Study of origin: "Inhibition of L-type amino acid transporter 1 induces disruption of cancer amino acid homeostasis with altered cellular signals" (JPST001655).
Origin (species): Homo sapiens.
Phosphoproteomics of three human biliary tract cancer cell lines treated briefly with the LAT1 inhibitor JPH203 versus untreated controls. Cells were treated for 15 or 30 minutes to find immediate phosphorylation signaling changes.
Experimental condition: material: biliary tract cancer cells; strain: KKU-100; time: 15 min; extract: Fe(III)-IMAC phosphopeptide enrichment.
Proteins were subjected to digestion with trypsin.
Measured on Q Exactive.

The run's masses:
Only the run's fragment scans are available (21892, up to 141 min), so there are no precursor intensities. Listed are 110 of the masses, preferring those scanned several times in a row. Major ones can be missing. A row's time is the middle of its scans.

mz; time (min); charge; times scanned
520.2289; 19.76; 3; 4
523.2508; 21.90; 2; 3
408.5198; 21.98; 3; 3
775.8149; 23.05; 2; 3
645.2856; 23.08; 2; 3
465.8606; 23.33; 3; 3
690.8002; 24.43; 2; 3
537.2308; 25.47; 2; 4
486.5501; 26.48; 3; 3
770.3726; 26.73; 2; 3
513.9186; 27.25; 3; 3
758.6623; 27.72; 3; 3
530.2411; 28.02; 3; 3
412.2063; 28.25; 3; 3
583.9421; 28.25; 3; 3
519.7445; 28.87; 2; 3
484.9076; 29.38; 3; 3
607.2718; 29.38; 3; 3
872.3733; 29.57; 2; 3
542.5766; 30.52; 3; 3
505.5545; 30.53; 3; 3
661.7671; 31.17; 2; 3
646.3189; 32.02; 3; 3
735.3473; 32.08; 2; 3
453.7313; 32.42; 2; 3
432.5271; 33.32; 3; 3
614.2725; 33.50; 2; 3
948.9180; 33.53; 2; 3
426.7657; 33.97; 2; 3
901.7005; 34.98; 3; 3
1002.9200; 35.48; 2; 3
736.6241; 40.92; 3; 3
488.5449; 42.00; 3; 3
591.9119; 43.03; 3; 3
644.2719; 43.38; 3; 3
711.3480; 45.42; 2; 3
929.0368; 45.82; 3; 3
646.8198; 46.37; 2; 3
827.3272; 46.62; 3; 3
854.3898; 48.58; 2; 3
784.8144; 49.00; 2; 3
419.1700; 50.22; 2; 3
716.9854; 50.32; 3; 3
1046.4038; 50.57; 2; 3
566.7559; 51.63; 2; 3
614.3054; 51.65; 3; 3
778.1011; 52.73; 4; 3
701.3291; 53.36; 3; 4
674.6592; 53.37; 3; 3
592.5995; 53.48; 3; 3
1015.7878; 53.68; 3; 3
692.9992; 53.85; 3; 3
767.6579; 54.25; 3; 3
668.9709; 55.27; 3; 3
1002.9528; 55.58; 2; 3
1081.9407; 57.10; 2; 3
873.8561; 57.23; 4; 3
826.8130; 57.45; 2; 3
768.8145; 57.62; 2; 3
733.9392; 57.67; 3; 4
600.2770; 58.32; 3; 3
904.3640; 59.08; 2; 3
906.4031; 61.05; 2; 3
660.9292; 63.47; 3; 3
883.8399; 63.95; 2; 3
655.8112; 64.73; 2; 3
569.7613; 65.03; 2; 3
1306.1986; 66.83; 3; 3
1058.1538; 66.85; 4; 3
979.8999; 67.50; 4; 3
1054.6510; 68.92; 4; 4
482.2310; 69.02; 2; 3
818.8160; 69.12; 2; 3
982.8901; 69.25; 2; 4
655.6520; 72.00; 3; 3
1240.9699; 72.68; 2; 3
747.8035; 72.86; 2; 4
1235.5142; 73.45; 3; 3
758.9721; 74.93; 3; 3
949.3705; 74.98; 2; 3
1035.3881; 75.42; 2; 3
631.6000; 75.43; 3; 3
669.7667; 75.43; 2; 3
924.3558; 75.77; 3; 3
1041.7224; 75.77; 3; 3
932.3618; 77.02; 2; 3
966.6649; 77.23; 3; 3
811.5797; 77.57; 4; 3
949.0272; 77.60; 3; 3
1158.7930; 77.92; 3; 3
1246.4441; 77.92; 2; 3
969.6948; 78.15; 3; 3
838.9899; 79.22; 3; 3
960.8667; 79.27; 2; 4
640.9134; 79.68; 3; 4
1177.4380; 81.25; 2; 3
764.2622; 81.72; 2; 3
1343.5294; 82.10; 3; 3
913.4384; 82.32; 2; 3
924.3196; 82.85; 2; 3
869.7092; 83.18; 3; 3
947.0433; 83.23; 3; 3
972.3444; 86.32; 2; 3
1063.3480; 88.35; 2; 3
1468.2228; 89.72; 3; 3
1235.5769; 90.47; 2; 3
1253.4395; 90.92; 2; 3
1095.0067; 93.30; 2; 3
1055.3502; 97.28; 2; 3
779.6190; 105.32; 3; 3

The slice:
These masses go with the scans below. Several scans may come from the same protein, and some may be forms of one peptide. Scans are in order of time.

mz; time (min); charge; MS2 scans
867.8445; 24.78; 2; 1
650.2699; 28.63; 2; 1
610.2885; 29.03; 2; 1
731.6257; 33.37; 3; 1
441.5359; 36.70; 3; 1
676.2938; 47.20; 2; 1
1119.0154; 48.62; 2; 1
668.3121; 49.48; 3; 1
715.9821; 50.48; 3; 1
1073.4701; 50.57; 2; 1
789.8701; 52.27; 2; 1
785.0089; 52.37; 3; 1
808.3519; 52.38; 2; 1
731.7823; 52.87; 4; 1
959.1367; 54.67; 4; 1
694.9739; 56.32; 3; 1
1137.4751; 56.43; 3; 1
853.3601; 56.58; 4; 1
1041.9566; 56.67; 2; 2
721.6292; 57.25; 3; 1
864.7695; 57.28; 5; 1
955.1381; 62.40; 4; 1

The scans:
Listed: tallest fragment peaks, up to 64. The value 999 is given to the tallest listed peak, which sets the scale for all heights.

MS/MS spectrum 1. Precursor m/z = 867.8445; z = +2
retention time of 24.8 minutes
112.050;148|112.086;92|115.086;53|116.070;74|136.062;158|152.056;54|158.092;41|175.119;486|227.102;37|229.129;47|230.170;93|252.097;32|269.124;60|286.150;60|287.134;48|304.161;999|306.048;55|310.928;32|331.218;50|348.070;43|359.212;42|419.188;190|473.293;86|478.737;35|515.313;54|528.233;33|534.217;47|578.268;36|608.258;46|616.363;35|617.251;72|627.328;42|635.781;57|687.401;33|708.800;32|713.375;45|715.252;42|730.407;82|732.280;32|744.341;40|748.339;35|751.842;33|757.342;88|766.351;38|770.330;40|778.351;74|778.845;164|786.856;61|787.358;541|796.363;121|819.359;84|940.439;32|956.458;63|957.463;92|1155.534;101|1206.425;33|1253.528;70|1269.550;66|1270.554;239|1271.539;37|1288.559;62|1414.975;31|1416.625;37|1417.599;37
Fragment ions:
- immonium R-NH3, 112.09
- y1-NH3, 158.09
- y1, 175.12
- tag ion, 230.17
- y2-H2O, 286.15
- y2-NH3, 287.13
- y2, 304.16
- a1, 331.22
- b1, 359.21
- y3, 419.19
- b2, 515.31
- y4, 534.22
- a3, 616.36
- y5-H3PO4, 617.25
- b3-NH3, 627.33
- y6-H3PO4, 732.28
- b6-CH4SO, 956.46
Leading candidate: (tmt)-ERENM(ox)DT(ph)DDER (near certain)
From: 60S ribosomal export protein NMD3 (NMD3, Q96D46)

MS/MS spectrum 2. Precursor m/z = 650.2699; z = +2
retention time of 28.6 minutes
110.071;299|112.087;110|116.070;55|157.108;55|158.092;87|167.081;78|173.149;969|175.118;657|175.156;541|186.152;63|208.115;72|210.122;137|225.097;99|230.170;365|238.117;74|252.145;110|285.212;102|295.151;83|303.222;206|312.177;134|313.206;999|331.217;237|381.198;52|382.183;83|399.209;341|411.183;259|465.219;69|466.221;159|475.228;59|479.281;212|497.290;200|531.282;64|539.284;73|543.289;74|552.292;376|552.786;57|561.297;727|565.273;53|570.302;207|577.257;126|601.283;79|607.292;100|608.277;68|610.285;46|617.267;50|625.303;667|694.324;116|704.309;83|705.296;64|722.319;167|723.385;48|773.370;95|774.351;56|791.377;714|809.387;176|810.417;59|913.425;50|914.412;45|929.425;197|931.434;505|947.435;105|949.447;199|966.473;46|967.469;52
Fragment ions:
- immonium H, 110.07
- immonium R-NH3, 112.09
- y1-H2O, 157.11
- y1-NH3, 158.09
- y1, 175.12
- tag ion, 230.17
- y2-NH3, 295.15
- y2, 312.18
- y3-H2O, 381.20
- y3-NH3, 382.18
- y3, 399.21
- b1, 411.18
- b3-H3PO4, 577.26
- precursor-H3PO4^2, 601.28
- y5-H2O, 607.29
- y5-NH3, 608.28
- y5, 625.30
- y6-H3PO4, 694.32
- y7-H3PO4, 791.38
Leading candidate: (tmt)-T(ph)PS(ph)PESHR (near certain)
From: Microtubule-associated protein 1S (MAP1S, Q66K74)

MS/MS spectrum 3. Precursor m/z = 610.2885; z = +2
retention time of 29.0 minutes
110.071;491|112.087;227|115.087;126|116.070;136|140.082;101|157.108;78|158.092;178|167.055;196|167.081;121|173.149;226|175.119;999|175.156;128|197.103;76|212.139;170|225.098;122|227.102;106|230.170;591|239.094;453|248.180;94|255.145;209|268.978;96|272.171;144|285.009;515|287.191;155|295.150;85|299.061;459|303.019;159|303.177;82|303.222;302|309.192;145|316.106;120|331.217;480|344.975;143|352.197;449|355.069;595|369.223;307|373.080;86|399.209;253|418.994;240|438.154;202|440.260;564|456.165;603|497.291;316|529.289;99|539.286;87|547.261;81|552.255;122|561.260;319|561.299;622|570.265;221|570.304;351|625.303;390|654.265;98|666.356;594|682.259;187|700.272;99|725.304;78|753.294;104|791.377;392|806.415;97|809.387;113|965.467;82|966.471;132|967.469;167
Against scan 2, the neutral mass is about 79.96 Da lighter. Shared peaks include scan 2's y1, y3 and y5. Shifted by that mass: scan 2's b1 to 331.22.
Fragment ions:
- immonium H, 110.07
- immonium R-NH3, 112.09
- y1-H2O, 157.11
- y1-NH3, 158.09
- y1, 175.12
- tag ion, 230.17
- y2-NH3, 295.15
- a1, 303.22
- b1, 331.22
- y3, 399.21
- b3-H3PO4, 497.29
- precursor-H3PO4^2, 561.30
- y5, 625.30
- y7-H3PO4, 791.38
Leading candidate: (tmt)-TPS(ph)PESHR (very likely)
From: Microtubule-associated protein 1S (MAP1S, Q66K74)

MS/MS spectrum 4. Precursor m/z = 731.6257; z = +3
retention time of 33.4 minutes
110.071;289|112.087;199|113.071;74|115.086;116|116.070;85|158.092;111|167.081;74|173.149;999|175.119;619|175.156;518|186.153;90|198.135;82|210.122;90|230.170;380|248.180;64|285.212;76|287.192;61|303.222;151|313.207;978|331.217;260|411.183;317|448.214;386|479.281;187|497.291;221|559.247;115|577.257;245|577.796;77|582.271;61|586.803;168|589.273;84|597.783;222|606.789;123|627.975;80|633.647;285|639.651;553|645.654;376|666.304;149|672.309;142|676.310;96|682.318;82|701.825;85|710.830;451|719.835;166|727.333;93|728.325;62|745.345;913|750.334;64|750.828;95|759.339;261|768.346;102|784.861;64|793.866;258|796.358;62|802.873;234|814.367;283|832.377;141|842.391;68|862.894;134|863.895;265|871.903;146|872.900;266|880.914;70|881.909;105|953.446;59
Fragment ions: no ion series assigned
Leading candidate: no reliable match

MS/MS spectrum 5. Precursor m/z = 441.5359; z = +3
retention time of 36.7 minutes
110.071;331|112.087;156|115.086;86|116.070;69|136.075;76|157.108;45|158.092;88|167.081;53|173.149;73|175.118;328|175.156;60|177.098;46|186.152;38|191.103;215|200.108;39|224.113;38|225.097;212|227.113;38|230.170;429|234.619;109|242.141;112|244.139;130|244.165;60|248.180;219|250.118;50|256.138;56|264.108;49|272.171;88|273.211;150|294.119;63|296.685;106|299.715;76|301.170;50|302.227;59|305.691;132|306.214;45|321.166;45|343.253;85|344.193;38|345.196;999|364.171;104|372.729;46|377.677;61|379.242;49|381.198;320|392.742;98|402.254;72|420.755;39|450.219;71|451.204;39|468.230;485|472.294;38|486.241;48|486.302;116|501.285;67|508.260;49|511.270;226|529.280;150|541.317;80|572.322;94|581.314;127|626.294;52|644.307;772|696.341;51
Fragment ions:
- immonium H, 110.07
- immonium R-NH3, 112.09
- y1-H2O, 157.11
- y1-NH3, 158.09
- y1, 175.12
- y3-H3PO4^2, 191.10
- internal SH, 225.10
- tag ion, 230.17
- y4-H3PO4^2, 234.62
- y2-H3PO4, 244.14
- b1, 345.20
- y3-H3PO4, 381.20
- y4-H3PO4, 468.23
- a3, 501.29
- b3-H2O, 511.27
- b3, 529.28
- y5-H3PO4, 581.31
- b4-H2O, 626.29
- b4, 644.31
- y6-H3PO4, 696.34
Leading candidate: (tmt)-DPSDLSHS(ph)R (near certain)
From: Endonuclease/exonuclease/phosphatase family domain-containing protein 1 (EEPD1, Q7L9B9)

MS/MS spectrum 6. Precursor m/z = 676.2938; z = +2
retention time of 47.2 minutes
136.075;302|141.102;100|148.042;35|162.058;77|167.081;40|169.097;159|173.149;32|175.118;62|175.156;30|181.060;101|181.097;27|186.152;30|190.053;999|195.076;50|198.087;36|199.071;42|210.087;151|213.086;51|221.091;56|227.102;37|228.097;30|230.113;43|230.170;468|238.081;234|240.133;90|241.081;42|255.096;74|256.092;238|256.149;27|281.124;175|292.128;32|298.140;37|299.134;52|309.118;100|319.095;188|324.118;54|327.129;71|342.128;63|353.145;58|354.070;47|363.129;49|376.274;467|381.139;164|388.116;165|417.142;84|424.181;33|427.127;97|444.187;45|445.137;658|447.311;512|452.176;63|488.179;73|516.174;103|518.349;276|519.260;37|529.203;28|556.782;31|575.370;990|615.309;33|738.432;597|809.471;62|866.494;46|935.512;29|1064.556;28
Fragment ions:
- immonium Y, 136.08
- a1, 162.06
- b1, 190.05
- internal YG, 221.09
- tag ion, 230.17
- b2-CH4SO, 255.10
- internal GAY, 292.13
- b2, 319.10
- internal ES(ph)G, 354.07
- y1, 376.27
- b3-H3PO4, 388.12
- b4-H3PO4, 445.14
- y2, 447.31
- b5-H3PO4, 516.17
- y3, 518.35
- y4, 575.37
- y5, 738.43
- y6, 809.47
- y7, 866.49
- y8-H3PO4, 935.51
- y9-H3PO4, 1064.56
Leading candidate: (ac)-M(ox)ES(ph)GAYGAAK(tmt) (near certain)
From: Synaptogyrin-2 (SYNGR2, O43760)

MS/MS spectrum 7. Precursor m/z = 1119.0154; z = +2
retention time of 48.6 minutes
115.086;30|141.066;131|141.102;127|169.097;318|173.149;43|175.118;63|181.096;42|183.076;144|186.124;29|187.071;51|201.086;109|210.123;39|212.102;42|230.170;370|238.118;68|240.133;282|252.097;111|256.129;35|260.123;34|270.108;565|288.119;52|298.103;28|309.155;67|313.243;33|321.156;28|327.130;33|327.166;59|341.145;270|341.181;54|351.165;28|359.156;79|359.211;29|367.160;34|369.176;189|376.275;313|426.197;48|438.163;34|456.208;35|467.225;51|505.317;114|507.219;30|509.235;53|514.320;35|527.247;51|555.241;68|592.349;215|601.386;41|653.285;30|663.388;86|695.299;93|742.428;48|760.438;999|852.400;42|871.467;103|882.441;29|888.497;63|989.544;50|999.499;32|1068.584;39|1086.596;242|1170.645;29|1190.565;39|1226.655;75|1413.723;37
Fragment ions:
- internal AP-CO, 141.10
- internal AP, 169.10
- b2-H2O, 183.08
- internal EG, 187.07
- b2, 201.09
- tag ion, 230.17
- internal SAP-H2O, 238.12
- internal APA, 240.13
- internal SAP, 256.13
- a3, 260.12
- b3-H2O, 270.11
- b3, 288.12
- internal PTQ-H2O, 309.16
- internal PTQ, 327.17
- b4-H2O, 341.15
- b4, 359.16
- internal PAAE, 369.18
- y1, 376.28
- internal PAAEG, 426.20
- b5, 456.21
- y2, 505.32
- b6-H2O, 509.24
- b6, 527.25
- internal PAAEGE, 555.24
- y3, 592.35
- y4, 663.39
- y5-H2O, 742.43
- y5, 760.44
- y6-NH3, 871.47
- y6, 888.50
- y7, 989.54
- y8-H2O, 1068.58
- y8, 1086.60
- y10-H3PO4, 1226.66
Leading candidate: (ac)-SASAPAAEGEGT(ph)PTQPASEK(tmt) (near certain)
From: Protein DEK (DEK, P35659)

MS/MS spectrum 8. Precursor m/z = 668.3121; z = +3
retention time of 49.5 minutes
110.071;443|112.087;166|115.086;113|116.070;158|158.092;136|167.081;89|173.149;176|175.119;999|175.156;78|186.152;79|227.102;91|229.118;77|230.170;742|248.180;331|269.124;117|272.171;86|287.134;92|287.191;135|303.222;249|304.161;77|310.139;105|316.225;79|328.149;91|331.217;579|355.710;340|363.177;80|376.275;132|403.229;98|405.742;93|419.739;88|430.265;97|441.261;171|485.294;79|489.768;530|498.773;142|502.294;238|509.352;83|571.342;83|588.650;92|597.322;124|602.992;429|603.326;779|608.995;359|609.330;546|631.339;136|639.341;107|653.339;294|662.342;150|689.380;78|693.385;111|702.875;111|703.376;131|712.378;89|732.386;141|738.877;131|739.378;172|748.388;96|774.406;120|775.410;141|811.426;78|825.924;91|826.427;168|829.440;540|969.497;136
Fragment ions:
- immonium R-NH3, 112.09
- y1-NH3, 158.09
- y1, 175.12
- tag ion, 230.17
- y2-NH3, 287.13
- a1, 303.22
- y2, 304.16
- internal PTE-H2O, 310.14
- internal PTE, 328.15
- b1, 331.22
- b5-H3PO4^2, 355.71
- y3, 403.23
- b6-H3PO4^2, 419.74
- b3, 485.29
- y4, 502.29
- y5, 631.34
- y6, 732.39
- y7-H2O, 811.43
- y7, 829.44
- y9-H3PO4, 969.50
Leading candidate: (tmt)-TPGS(ph)RQAS(ph)PTEVVER (near certain)
From: Pumilio homolog 2 (PUM2, Q8TB72)

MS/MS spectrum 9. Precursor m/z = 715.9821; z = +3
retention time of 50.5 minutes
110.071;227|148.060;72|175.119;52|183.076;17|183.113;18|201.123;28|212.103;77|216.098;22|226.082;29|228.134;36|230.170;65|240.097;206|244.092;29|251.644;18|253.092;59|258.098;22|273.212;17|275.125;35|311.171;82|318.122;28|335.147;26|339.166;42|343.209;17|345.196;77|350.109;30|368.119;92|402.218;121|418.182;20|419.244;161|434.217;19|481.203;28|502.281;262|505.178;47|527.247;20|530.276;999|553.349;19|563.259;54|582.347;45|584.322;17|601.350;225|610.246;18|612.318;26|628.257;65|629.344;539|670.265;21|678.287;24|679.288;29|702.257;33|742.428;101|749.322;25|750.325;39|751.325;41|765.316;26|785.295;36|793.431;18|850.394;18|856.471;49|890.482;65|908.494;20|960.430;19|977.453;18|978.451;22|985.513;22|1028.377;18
Fragment ions:
- immonium H, 110.07
- y1, 148.06
- internal NE-CO, 216.10
- internal NE-H2O, 226.08
- internal QV, 228.13
- tag ion, 230.17
- internal NE, 244.09
- internal HD, 253.09
- internal HH, 275.13
- b1, 345.20
- internal HDD, 368.12
- b2, 402.22
- internal HDDL, 481.20
- a3, 502.28
- internal HHDD, 505.18
- b3, 530.28
- a4, 601.35
- y5-H2O, 610.25
- b4-NH3, 612.32
- y5, 628.26
- b4, 629.34
- b5, 742.43
- b11-NH3^2, 751.33
- y6, 765.32
- b6, 856.47
- b7, 985.51
Leading candidate: (tmt)-DGQVINETS(ph)QHHDDLE (toss-up); else (tmt)-DGQVINET(ph)SQHHDDLE (toss-up)
The site of the modification is ambiguous.
From: Vimentin (VIM, P08670)

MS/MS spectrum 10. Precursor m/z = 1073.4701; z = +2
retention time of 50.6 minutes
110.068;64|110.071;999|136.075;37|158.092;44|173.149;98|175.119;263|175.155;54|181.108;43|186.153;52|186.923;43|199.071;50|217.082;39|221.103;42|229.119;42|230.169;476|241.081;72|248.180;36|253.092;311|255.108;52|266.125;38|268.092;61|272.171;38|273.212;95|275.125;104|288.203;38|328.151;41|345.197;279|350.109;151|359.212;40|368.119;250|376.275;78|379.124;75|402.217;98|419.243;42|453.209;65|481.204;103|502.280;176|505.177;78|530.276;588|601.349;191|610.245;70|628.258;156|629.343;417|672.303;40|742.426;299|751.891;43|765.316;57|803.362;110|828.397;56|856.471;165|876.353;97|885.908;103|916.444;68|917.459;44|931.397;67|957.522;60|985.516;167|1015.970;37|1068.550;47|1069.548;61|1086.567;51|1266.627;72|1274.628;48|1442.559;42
Fragment ions:
- immonium H, 110.07
- internal DL, 229.12
- tag ion, 230.17
- internal HD, 253.09
- internal QH, 266.13
- internal HH, 275.13
- b1, 345.20
- internal HDD, 368.12
- b2, 402.22
- internal HDDL, 481.20
- a3, 502.28
- internal HHDD, 505.18
- b3, 530.28
- a4, 601.35
- y5-H2O, 610.25
- y5, 628.26
- b4, 629.34
- b5, 742.43
- y6, 765.32
- b6, 856.47
- y7-NH3, 876.35
- a7, 957.52
- b7, 985.52
- b8-H2O, 1068.55
- b8-NH3, 1069.55
- b8, 1086.57
Leading candidate: (tmt)-DGQVINETS(ph)QHHDDLE (likely); else (tmt)-DGQVINET(ph)SQHHDDLE (long shot)
The site of the modification is ambiguous.
From: Vimentin (VIM, P08670)

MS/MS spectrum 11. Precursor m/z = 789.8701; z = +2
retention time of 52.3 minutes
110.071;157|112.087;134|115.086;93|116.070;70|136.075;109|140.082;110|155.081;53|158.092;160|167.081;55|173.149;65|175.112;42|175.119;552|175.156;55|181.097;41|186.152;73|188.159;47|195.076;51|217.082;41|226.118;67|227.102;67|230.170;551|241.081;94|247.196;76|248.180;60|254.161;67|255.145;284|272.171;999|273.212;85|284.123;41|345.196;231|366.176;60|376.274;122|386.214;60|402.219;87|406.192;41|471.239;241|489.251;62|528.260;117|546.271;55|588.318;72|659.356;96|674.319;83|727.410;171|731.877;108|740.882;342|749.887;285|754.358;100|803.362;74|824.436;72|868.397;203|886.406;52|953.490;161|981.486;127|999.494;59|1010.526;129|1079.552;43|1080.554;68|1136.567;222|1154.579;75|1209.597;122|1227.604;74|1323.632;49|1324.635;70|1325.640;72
Fragment ions:
- immonium R-NH3, 112.09
- internal GP, 155.08
- y1-NH3, 158.09
- y1, 175.12
- internal PE, 227.10
- tag ion, 230.17
- y2-H2O, 254.16
- y2-NH3, 255.15
- y2, 272.17
- internal GPE, 284.12
- b1, 345.20
- b2, 402.22
- b3-H3PO4, 471.24
- b4-H3PO4, 528.26
- y7, 727.41
- precursor-H3PO4^2, 740.88
- b6-H3PO4, 754.36
- b8-H3PO4, 868.40
- b9-H3PO4, 981.49
- y10, 1010.53
- y11-H3PO4, 1079.55
- b10-H3PO4, 1080.55
- y12-H3PO4, 1136.57
- b11-H3PO4, 1209.60
Leading candidate: (tmt)-DGS(ph)GPEGGIVEPR (near certain)
From: Zinc finger CCHC domain-containing protein 2 (ZCCHC2, Q9C0B9)

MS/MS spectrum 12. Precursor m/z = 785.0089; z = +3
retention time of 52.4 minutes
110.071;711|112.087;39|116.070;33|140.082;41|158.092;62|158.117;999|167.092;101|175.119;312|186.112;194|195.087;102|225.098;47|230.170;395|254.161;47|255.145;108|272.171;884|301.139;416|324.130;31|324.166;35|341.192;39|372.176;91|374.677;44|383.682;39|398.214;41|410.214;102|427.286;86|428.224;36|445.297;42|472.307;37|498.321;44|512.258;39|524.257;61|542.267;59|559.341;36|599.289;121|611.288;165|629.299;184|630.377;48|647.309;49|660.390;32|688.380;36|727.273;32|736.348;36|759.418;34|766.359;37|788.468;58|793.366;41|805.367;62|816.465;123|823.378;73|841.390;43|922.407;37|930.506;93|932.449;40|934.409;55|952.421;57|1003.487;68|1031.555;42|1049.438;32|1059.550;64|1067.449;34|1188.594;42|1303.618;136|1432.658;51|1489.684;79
Fragment ions:
- immonium H, 110.07
- immonium R-NH3, 112.09
- y1-NH3, 158.09
- y1, 175.12
- tag ion, 230.17
- y2-H2O, 254.16
- y2-NH3, 255.15
- y2, 272.17
- y4, 524.26
- y7-H3PO4, 805.37
- y8-H3PO4, 952.42
- b9, 1303.62
- b10-H2O, 1432.66
Leading candidate: (tmt)-ENIDDLNMEFN(deam)PS(ph)DHPR (long shot); else (tmt)-ENIDDLNMEFNPS(ph)DHPR via the M+1 peak (long shot)
Deamidation and a 13C precursor both add about 1 Da.
From: Cyclin-Y (CCNY, Q8ND76), if the peptide is right

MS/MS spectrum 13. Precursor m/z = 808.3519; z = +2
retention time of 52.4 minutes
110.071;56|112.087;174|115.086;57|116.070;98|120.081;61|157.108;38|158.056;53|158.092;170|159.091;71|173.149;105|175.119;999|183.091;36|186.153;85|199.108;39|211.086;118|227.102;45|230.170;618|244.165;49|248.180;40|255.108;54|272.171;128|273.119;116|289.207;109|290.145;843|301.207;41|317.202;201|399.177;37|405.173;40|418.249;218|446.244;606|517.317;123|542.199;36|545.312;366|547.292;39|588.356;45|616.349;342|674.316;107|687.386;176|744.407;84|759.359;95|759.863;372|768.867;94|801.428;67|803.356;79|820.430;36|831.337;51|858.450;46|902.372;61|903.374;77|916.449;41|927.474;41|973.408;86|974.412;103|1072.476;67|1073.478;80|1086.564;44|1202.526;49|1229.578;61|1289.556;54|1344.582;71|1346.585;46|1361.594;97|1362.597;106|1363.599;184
Fragment ions:
- immonium R-NH3, 112.09
- y1-H2O, 157.11
- y1-NH3, 158.09
- immonium W, 159.09
- y1, 175.12
- tag ion, 230.17
- y2-NH3, 273.12
- a1, 289.21
- y2, 290.15
- b1, 317.20
- y3, 405.17
- a2, 418.25
- b2, 446.24
- a3, 517.32
- b3, 545.31
- a4, 588.36
- b4, 616.35
- b5, 687.39
- b6, 744.41
- precursor-H3PO4^2, 759.36
- b7, 801.43
- y8-H3PO4, 831.34
- b8, 858.45
- y9-H3PO4, 902.37
- b9-H3PO4, 927.47
- y10-H3PO4, 973.41
- y10-H3PO4+i, 974.41
- y11-H3PO4, 1072.48
- y11-H3PO4+i, 1073.48
Leading candidate: (tmt)-SEVAAGGGS(ph)WDDR (near certain)
From: Microtubule-associated protein 1S (MAP1S, Q66K74)

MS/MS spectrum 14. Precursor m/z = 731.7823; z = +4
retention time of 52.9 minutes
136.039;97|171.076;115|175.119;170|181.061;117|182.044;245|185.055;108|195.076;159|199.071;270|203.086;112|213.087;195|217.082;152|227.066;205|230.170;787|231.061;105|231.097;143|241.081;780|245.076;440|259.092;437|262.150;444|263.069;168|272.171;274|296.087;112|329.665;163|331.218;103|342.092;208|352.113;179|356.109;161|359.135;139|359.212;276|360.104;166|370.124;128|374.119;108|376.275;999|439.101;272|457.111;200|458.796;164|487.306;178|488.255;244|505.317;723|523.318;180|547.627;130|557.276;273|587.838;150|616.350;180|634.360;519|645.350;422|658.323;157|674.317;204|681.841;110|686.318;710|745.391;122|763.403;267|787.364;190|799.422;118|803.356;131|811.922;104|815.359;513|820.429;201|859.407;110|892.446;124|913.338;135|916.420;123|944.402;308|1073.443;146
Fragment ions:
- tag ion, 230.17
- a1, 331.22
- internal DED-H2O, 342.09
- internal EED-H2O, 356.11
- b1, 359.21
- internal DED, 360.10
- internal EED, 374.12
- y1, 376.28
- y2-H2O, 487.31
- b2, 488.26
- y2, 505.32
- b3-H3PO4, 557.28
- y3-H2O, 616.35
- y3, 634.36
- b4-H3PO4, 686.32
- y4-H2O, 745.39
- y4, 763.40
- b5-H3PO4, 815.36
- y5, 892.45
- b5, 913.34
- b6-H3PO4, 944.40
- b7-H3PO4, 1073.44
Leading candidate: (tmt)-EES(ph)EEEEDEDDEEEEEEEK(tmt) (near certain)
From: Protein DEK (DEK, P35659)

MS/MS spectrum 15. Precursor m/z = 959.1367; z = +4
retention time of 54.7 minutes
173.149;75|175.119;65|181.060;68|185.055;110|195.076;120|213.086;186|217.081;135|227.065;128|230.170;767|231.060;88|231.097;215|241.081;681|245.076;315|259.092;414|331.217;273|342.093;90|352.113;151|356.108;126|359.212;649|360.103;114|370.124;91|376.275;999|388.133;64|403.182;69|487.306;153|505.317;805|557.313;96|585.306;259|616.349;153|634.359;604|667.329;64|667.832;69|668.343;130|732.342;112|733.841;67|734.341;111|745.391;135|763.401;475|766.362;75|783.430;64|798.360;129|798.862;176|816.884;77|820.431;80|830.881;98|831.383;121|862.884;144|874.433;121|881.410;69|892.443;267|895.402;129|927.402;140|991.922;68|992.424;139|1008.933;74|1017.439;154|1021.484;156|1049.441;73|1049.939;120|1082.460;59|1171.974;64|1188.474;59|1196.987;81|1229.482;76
Relative to scan 14, this peptide measures about 909.42 Da heavier. The peaks in common include that scan's b1, y1, y2, y3, y4 and y5.
Fragment ions:
- internal ED-CO, 217.08
- internal ED-H2O, 227.07
- tag ion, 230.17
- internal DD, 231.06
- internal EE-CO, 231.10
- internal EE-H2O, 241.08
- internal ED, 245.08
- internal EE, 259.09
- a1, 331.22
- internal DED-H2O, 342.09
- b1, 359.21
- internal DED, 360.10
- internal EEE-H2O, 370.12
- y1, 376.28
- internal EEE, 388.13
- y2-H2O, 487.31
- y2, 505.32
- a3, 557.31
- b3, 585.31
- y3-H2O, 616.35
- y3, 634.36
- b4-CH4SO, 668.34
- b4, 732.34
- b11-H3PO4^2, 733.84
- b11-H3PO4^2+i, 734.34
- y4-H2O, 745.39
- y4, 763.40
- b12-H3PO4^2, 798.36
- b12-H3PO4^2+i, 798.86
- b13-H3PO4^2, 862.88
- y5-H2O, 874.43
- y5, 892.44
- b14-H3PO4^2, 927.40
- b15-H3PO4^2, 991.92
- b15-H3PO4^2+i, 992.42
- y6, 1021.48
- b16-H3PO4^2, 1049.44
- b16-H3PO4^2+i, 1049.94
Leading candidate: (tmt)-EPEM(ox)PGPREES(ph)EEEEDEDDEEEEEEEK(tmt) (near certain)
From: Protein DEK (DEK, P35659)

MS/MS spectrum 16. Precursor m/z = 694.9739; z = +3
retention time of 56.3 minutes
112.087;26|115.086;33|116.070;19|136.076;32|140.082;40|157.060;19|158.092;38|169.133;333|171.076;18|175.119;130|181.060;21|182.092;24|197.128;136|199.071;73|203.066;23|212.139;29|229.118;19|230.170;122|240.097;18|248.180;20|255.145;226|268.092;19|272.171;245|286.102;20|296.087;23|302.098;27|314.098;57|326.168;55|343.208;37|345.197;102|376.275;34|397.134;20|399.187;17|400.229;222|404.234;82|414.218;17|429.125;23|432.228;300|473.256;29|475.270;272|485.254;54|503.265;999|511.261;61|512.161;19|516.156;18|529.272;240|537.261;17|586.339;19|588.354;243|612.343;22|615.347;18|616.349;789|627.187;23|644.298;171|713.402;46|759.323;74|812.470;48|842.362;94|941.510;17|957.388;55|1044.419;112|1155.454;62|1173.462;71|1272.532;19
Fragment ions:
- immonium R-NH3, 112.09
- y1-NH3, 158.09
- internal PV-CO, 169.13
- y1, 175.12
- internal PV, 197.13
- internal SD, 203.07
- internal VE, 229.12
- tag ion, 230.17
- y2-NH3, 255.15
- y2, 272.17
- internal DEG, 302.10
- internal PVE, 326.17
- y3, 343.21
- b1, 345.20
- y4, 400.23
- a2, 404.23
- b2-H2O, 414.22
- b2, 432.23
- a3, 475.27
- b3-H2O, 485.25
- b3, 503.27
- y5-H2O, 511.26
- y5, 529.27
- a4, 588.35
- b4, 616.35
- y6, 644.30
- b5, 713.40
- y7, 759.32
- b6, 812.47
- y8-H3PO4, 842.36
- b7, 941.51
- y9-H3PO4, 957.39
- y10-H3PO4, 1044.42
- y11-H3PO4, 1173.46
- y12-H3PO4, 1272.53
Leading candidate: (tmt)-DSAIPVESDT(ph)DDEGAPR (very likely); else (tmt)-DSAIPVES(ph)DTDDEGAPR (long shot)
The site of the modification is ambiguous.
From: 60S ribosomal export protein NMD3 (NMD3, Q96D46)

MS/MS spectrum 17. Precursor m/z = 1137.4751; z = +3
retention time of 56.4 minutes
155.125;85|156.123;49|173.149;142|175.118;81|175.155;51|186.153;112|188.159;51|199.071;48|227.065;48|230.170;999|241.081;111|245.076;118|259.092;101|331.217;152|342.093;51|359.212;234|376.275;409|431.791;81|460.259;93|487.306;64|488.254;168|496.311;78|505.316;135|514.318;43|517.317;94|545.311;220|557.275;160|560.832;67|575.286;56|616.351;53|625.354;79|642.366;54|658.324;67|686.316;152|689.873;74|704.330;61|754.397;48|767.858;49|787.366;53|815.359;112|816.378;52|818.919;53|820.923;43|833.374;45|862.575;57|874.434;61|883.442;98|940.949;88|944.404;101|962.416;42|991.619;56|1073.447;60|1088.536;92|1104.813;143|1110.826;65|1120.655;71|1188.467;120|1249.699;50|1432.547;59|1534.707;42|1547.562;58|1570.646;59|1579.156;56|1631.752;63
Relative to scan 14, the neutral mass is about 486.30 Da heavier. Shared peaks include scan 14's b1, b2, y1 and y2. Moved by the same mass: scan 14's y3 to 1120.66 (y5 here), y4 to 1249.70 (y6 here).
Fragment ions:
- internal ED-H2O, 227.07
- tag ion, 230.17
- internal EE-H2O, 241.08
- internal ED, 245.08
- internal EE, 259.09
- a1, 331.22
- b1, 359.21
- y1, 376.28
- y3^2, 431.79
- a2, 460.26
- y2-H2O, 487.31
- b2, 488.25
- y4^2, 496.31
- y2, 505.32
- b3-H3PO4, 557.28
- y5^2, 560.83
- y6-H2O^2, 616.35
- y6^2, 625.35
- b4-H3PO4, 686.32
- y7^2, 689.87
- y8^2, 754.40
- b5-H3PO4, 815.36
- y9^2, 818.92
- y3, 862.58
- y10-H2O^2, 874.43
- y10^2, 883.44
- y11^2, 940.95
- b6-H3PO4, 944.40
- y4, 991.62
- b7-H3PO4, 1073.45
- precursor-H3PO4^3, 1104.81
- y5, 1120.66
- b8-H3PO4, 1188.47
- y6, 1249.70
- b10-H3PO4, 1432.55
- b11-H3PO4, 1547.56
Leading candidate: (tmt)-EES(ph)EEEEDEDDEEEEEEEK(tmt)EK(tmt) (near certain)
From: Protein DEK (DEK, P35659)

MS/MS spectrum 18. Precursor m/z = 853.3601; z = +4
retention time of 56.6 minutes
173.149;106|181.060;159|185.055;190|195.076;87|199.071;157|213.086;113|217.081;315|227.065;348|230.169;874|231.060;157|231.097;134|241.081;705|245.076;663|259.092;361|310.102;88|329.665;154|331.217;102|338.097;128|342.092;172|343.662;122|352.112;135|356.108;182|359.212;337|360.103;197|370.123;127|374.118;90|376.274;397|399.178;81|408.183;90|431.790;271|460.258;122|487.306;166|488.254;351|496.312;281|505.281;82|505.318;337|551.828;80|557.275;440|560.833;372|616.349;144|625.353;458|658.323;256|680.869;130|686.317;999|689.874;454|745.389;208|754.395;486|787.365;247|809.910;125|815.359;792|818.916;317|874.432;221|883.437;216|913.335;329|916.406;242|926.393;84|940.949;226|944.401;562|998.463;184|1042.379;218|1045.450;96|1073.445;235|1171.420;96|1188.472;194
The same neutral mass as scan 17, at another charge and at about the same time. Shared peaks include scan 17's y4^2, y5^2, y6^2, y7^2, y8^2, y9^2, y10^2 and y11^2.
Fragment ions:
- internal ED-CO, 217.08
- internal ED-H2O, 227.07
- tag ion, 230.17
- internal DD, 231.06
- internal EE-CO, 231.10
- internal EE-H2O, 241.08
- internal ED, 245.08
- internal EE, 259.09
- internal DED-H2O, 342.09
- internal EED-H2O, 356.11
- b1, 359.21
- internal DED, 360.10
- internal EED, 374.12
- y1, 376.27
- y3^2, 431.79
- y2-H2O, 487.31
- b2, 488.25
- y4^2, 496.31
- y2, 505.32
- y5-H2O^2, 551.83
- b3-H3PO4, 557.28
- y5^2, 560.83
- y6-H2O^2, 616.35
- y6^2, 625.35
- y7-H2O^2, 680.87
- b4-H3PO4, 686.32
- y7^2, 689.87
- y8-H2O^2, 745.39
- y8^2, 754.40
- y9-H2O^2, 809.91
- b5-H3PO4, 815.36
- y9^2, 818.92
- y10-H2O^2, 874.43
- y10^2, 883.44
- b5, 913.34
- y11^2, 940.95
- b6-H3PO4, 944.40
- y12^2, 998.46
- b6, 1042.38
- b7-H3PO4, 1073.45
- b7, 1171.42
- b8-H3PO4, 1188.47
Leading candidate: (tmt)-EES(ph)EEEEDEDDEEEEEEEK(tmt)EK(tmt) (near certain)
From: Protein DEK (DEK, P35659)

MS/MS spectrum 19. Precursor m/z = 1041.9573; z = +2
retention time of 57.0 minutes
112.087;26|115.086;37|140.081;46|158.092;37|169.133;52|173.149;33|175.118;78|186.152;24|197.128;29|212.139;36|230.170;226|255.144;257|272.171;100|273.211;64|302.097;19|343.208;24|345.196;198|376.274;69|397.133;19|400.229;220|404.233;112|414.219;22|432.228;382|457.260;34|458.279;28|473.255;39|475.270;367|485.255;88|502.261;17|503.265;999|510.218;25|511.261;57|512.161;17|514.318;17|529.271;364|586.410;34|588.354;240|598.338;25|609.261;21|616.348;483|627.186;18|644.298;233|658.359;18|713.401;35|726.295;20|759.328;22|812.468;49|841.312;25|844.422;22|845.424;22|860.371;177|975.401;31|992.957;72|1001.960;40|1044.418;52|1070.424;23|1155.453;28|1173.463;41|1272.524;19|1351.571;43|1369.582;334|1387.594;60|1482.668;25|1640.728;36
The same neutral mass as scan 16, in a different charge state. A modification may sit on another residue here, which would move the fragments between the two sites. Shared peaks include scan 16's b6, y1, y2, y3, y4, y5, y6 and y7.
Fragment ions:
- immonium R-NH3, 112.09
- y1-NH3, 158.09
- internal PV-CO, 169.13
- y1, 175.12
- internal PV, 197.13
- tag ion, 230.17
- y2-NH3, 255.14
- y2, 272.17
- internal DEG, 302.10
- y3, 343.21
- b1, 345.20
- y4, 400.23
- a2, 404.23
- b2-H2O, 414.22
- b2, 432.23
- a3, 475.27
- b3-H2O, 485.26
- b3, 503.27
- y5-H2O, 511.26
- y5, 529.27
- a4, 588.35
- b4-H2O, 598.34
- b4, 616.35
- y6, 644.30
- b5, 713.40
- y7, 759.33
- b6, 812.47
- y8, 860.37
- y9, 975.40
- precursor-H3PO4^2, 992.96
- y10-H3PO4, 1044.42
- y11-H3PO4, 1173.46
- y12-H3PO4, 1272.52
- y13-H3PO4, 1369.58
- y14-H3PO4, 1482.67
- y16-H3PO4, 1640.73
Leading candidate: (tmt)-DSAIPVES(ph)DTDDEGAPR (near certain)
From: 60S ribosomal export protein NMD3 (NMD3, Q96D46)

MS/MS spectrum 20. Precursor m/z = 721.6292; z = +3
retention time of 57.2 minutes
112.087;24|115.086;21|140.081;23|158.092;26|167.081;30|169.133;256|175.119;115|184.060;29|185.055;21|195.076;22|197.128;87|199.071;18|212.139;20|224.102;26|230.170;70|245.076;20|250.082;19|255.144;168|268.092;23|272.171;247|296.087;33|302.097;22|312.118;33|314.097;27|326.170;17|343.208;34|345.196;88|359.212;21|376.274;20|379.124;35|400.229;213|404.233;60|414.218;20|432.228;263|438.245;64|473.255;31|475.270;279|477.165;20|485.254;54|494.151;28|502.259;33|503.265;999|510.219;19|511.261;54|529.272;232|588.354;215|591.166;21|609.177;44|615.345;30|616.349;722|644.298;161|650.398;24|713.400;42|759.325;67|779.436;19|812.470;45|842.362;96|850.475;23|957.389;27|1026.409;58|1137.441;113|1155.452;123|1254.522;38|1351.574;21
Compared with scan 19, the neutral mass is about 79.97 Da heavier. The peaks in common include scan 19's b6, y1, y2, y3, y4, y5, y6 and y7.
Fragment ions:
- immonium R-NH3, 112.09
- y1-NH3, 158.09
- internal PV-CO, 169.13
- y1, 175.12
- internal PV, 197.13
- tag ion, 230.17
- internal DE, 245.08
- y2-NH3, 255.14
- y2, 272.17
- internal DEG, 302.10
- internal PVE, 326.17
- y3, 343.21
- b1, 345.20
- y4, 400.23
- a2, 404.23
- b2-H2O, 414.22
- b2, 432.23
- a3, 475.27
- b3-H2O, 485.25
- b3, 503.27
- y5-H2O, 511.26
- y5, 529.27
- a4, 588.35
- b4, 616.35
- y6, 644.30
- b5, 713.40
- y7, 759.33
- b6, 812.47
- y8-H3PO4, 842.36
- y9-H3PO4, 957.39
Leading candidate: (tmt)-DSAIPVES(ph)DT(ph)DDEGAPR (near certain)
From: 60S ribosomal export protein NMD3 (NMD3, Q96D46)

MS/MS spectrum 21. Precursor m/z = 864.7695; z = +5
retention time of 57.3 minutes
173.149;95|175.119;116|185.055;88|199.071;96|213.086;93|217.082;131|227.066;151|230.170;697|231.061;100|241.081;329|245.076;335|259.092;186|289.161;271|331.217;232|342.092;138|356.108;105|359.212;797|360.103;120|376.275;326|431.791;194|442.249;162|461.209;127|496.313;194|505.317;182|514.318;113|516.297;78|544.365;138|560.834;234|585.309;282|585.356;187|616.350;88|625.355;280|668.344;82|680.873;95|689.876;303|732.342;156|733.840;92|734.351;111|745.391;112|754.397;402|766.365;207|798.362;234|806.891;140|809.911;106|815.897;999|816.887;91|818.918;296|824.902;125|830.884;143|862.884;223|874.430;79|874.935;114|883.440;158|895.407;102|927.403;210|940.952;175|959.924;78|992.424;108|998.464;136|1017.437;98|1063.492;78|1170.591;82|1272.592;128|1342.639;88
Compared with scan 15, this peptide measures about 486.29 Da heavier. The peaks in common include scan 15's b1, b3, b4, y1 and y2.
Fragment ions:
- internal ED-CO, 217.08
- internal ED-H2O, 227.07
- tag ion, 230.17
- internal DD, 231.06
- internal EE-H2O, 241.08
- internal ED, 245.08
- internal EE, 259.09
- internal DED-H2O, 342.09
- b1, 359.21
- internal DED, 360.10
- y1, 376.28
- y3^2, 431.79
- y4^2, 496.31
- y2, 505.32
- y5^2, 560.83
- b3, 585.31
- y6-H2O^2, 616.35
- y6^2, 625.36
- b4-CH4SO, 668.34
- y7-H2O^2, 680.87
- y7^2, 689.88
- b4, 732.34
- b11-H3PO4^2, 733.84
- y8-H2O^2, 745.39
- y8^2, 754.40
- b12-H3PO4^2, 798.36
- y9-H2O^2, 809.91
- y9^2, 818.92
- b13-H3PO4^2, 862.88
- y10-H2O^2, 874.43
- y10-NH3^2, 874.94
- y10^2, 883.44
- b14-H3PO4^2, 927.40
- y11^2, 940.95
- y12^2, 998.46
Leading candidate: (tmt)-EPEM(ox)PGPREES(ph)EEEEDEDDEEEEEEEK(tmt)EK(tmt) (near certain)
From: Protein DEK (DEK, P35659)

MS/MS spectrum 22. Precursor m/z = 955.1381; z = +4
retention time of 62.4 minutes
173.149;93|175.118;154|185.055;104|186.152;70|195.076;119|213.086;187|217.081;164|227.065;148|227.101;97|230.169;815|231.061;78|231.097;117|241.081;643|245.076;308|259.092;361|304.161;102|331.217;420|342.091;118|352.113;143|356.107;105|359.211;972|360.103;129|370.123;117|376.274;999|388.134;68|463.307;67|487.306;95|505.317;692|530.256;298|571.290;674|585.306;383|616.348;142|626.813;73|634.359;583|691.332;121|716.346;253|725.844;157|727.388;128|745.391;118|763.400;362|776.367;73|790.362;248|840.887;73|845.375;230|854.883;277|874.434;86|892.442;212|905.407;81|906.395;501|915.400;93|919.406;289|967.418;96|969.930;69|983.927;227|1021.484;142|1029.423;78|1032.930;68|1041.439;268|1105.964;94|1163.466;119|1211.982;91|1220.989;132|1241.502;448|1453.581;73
Relative to scan 15, the neutral mass is about 15.99 Da lighter. Recurring here: scan 15's b1, b3, y1, y2, y3, y4, y5 and y6. Moved by the same mass: that scan's b4 to 716.35.
Fragment ions:
- internal ED-CO, 217.08
- internal ED-H2O, 227.07
- internal PE, 227.10
- tag ion, 230.17
- internal DD, 231.06
- internal EE-CO, 231.10
- internal EE-H2O, 241.08
- internal ED, 245.08
- internal EE, 259.09
- a1, 331.22
- internal DED-H2O, 342.09
- b1, 359.21
- internal DED, 360.10
- internal EEE-H2O, 370.12
- y1, 376.27
- internal EEE, 388.13
- y2-H2O, 487.31
- y2, 505.32
- b3, 585.31
- y3-H2O, 616.35
- b9^2, 626.81
- y3, 634.36
- b10^2, 691.33
- b4, 716.35
- b11-H3PO4^2, 725.84
- y4-H2O, 745.39
- y4, 763.40
- b12-H3PO4^2, 790.36
- b13-H3PO4^2, 854.88
- y5-H2O, 874.43
- y5, 892.44
- b14-H3PO4^2, 919.41
- b15-H3PO4^2, 983.93
- y6, 1021.48
- b16-H3PO4^2, 1041.44
- b17-H3PO4^2, 1105.96
- b18-H3PO4^2, 1163.47
- b19-H3PO4^2, 1220.99
Leading candidate: (tmt)-EPEMPGPREES(ph)EEEEDEDDEEEEEEEK(tmt) (near certain)
From: Protein DEK (DEK, P35659)

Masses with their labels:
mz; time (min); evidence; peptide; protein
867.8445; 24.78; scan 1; (tmt)-ERENM(ox)DT(ph)DDER; NMD3
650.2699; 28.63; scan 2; (tmt)-T(ph)PS(ph)PESHR; MAP1S
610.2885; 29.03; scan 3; (tmt)-TPS(ph)PESHR; MAP1S
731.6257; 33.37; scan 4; unknown; -
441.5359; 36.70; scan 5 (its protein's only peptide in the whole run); (tmt)-DPSDLSHS(ph)R; EEPD1 (rests on one peptide)
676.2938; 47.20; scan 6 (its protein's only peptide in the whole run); (ac)-M(ox)ES(ph)GAYGAAK(tmt); SYNGR2 (rests on one peptide)
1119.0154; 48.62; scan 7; (ac)-SASAPAAEGEGT(ph)PTQPASEK(tmt); DEK
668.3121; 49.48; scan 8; (tmt)-TPGS(ph)RQAS(ph)PTEVVER; PUM2
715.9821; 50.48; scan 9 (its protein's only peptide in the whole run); (tmt)-DGQVINETS(ph)QHHDDLE (site uncertain); VIM (rests on one peptide)
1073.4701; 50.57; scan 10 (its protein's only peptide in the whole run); (tmt)-DGQVINETS(ph)QHHDDLE (site uncertain); VIM (rests on one peptide)
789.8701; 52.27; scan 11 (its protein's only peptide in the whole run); (tmt)-DGS(ph)GPEGGIVEPR; ZCCHC2 (rests on one peptide)
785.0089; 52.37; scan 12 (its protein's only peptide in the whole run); (tmt)-ENIDDLNMEFN(deam)PS(ph)DHPR (only a guess); CCNY, if the peptide is right (rests on one peptide)
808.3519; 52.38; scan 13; (tmt)-SEVAAGGGS(ph)WDDR; MAP1S
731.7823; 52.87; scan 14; (tmt)-EES(ph)EEEEDEDDEEEEEEEK(tmt); DEK
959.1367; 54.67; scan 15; (tmt)-EPEM(ox)PGPREES(ph)EEEEDEDDEEEEEEEK(tmt); DEK
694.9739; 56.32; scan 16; (tmt)-DSAIPVESDT(ph)DDEGAPR (site uncertain); NMD3
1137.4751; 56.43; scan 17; (tmt)-EES(ph)EEEEDEDDEEEEEEEK(tmt)EK(tmt); DEK
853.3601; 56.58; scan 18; (tmt)-EES(ph)EEEEDEDDEEEEEEEK(tmt)EK(tmt); DEK
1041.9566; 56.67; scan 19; (tmt)-DSAIPVES(ph)DTDDEGAPR; NMD3
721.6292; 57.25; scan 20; (tmt)-DSAIPVES(ph)DT(ph)DDEGAPR; NMD3
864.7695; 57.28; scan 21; (tmt)-EPEM(ox)PGPREES(ph)EEEEDEDDEEEEEEEK(tmt)EK(tmt); DEK
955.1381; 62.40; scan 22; (tmt)-EPEMPGPREES(ph)EEEEDEDDEEEEEEEK(tmt); DEK

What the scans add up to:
- Scans 1, 16, 19 and 20: 2 peptides of 60S ribosomal export protein NMD3 (NMD3, Q96D46). These scans cover residues 427-437 and 461-477 of its 503 residues.
- Scans 2, 3 and 13: 2 peptides of Microtubule-associated protein 1S (MAP1S, Q66K74). These scans cover residues 313-325 and 638-645 of its 1059 residues.
- Scans 7, 14, 15, 17, 18, 21 and 22: 5 peptides of Protein DEK (DEK, P35659). These scans cover residues 2-50 of its 375 residues.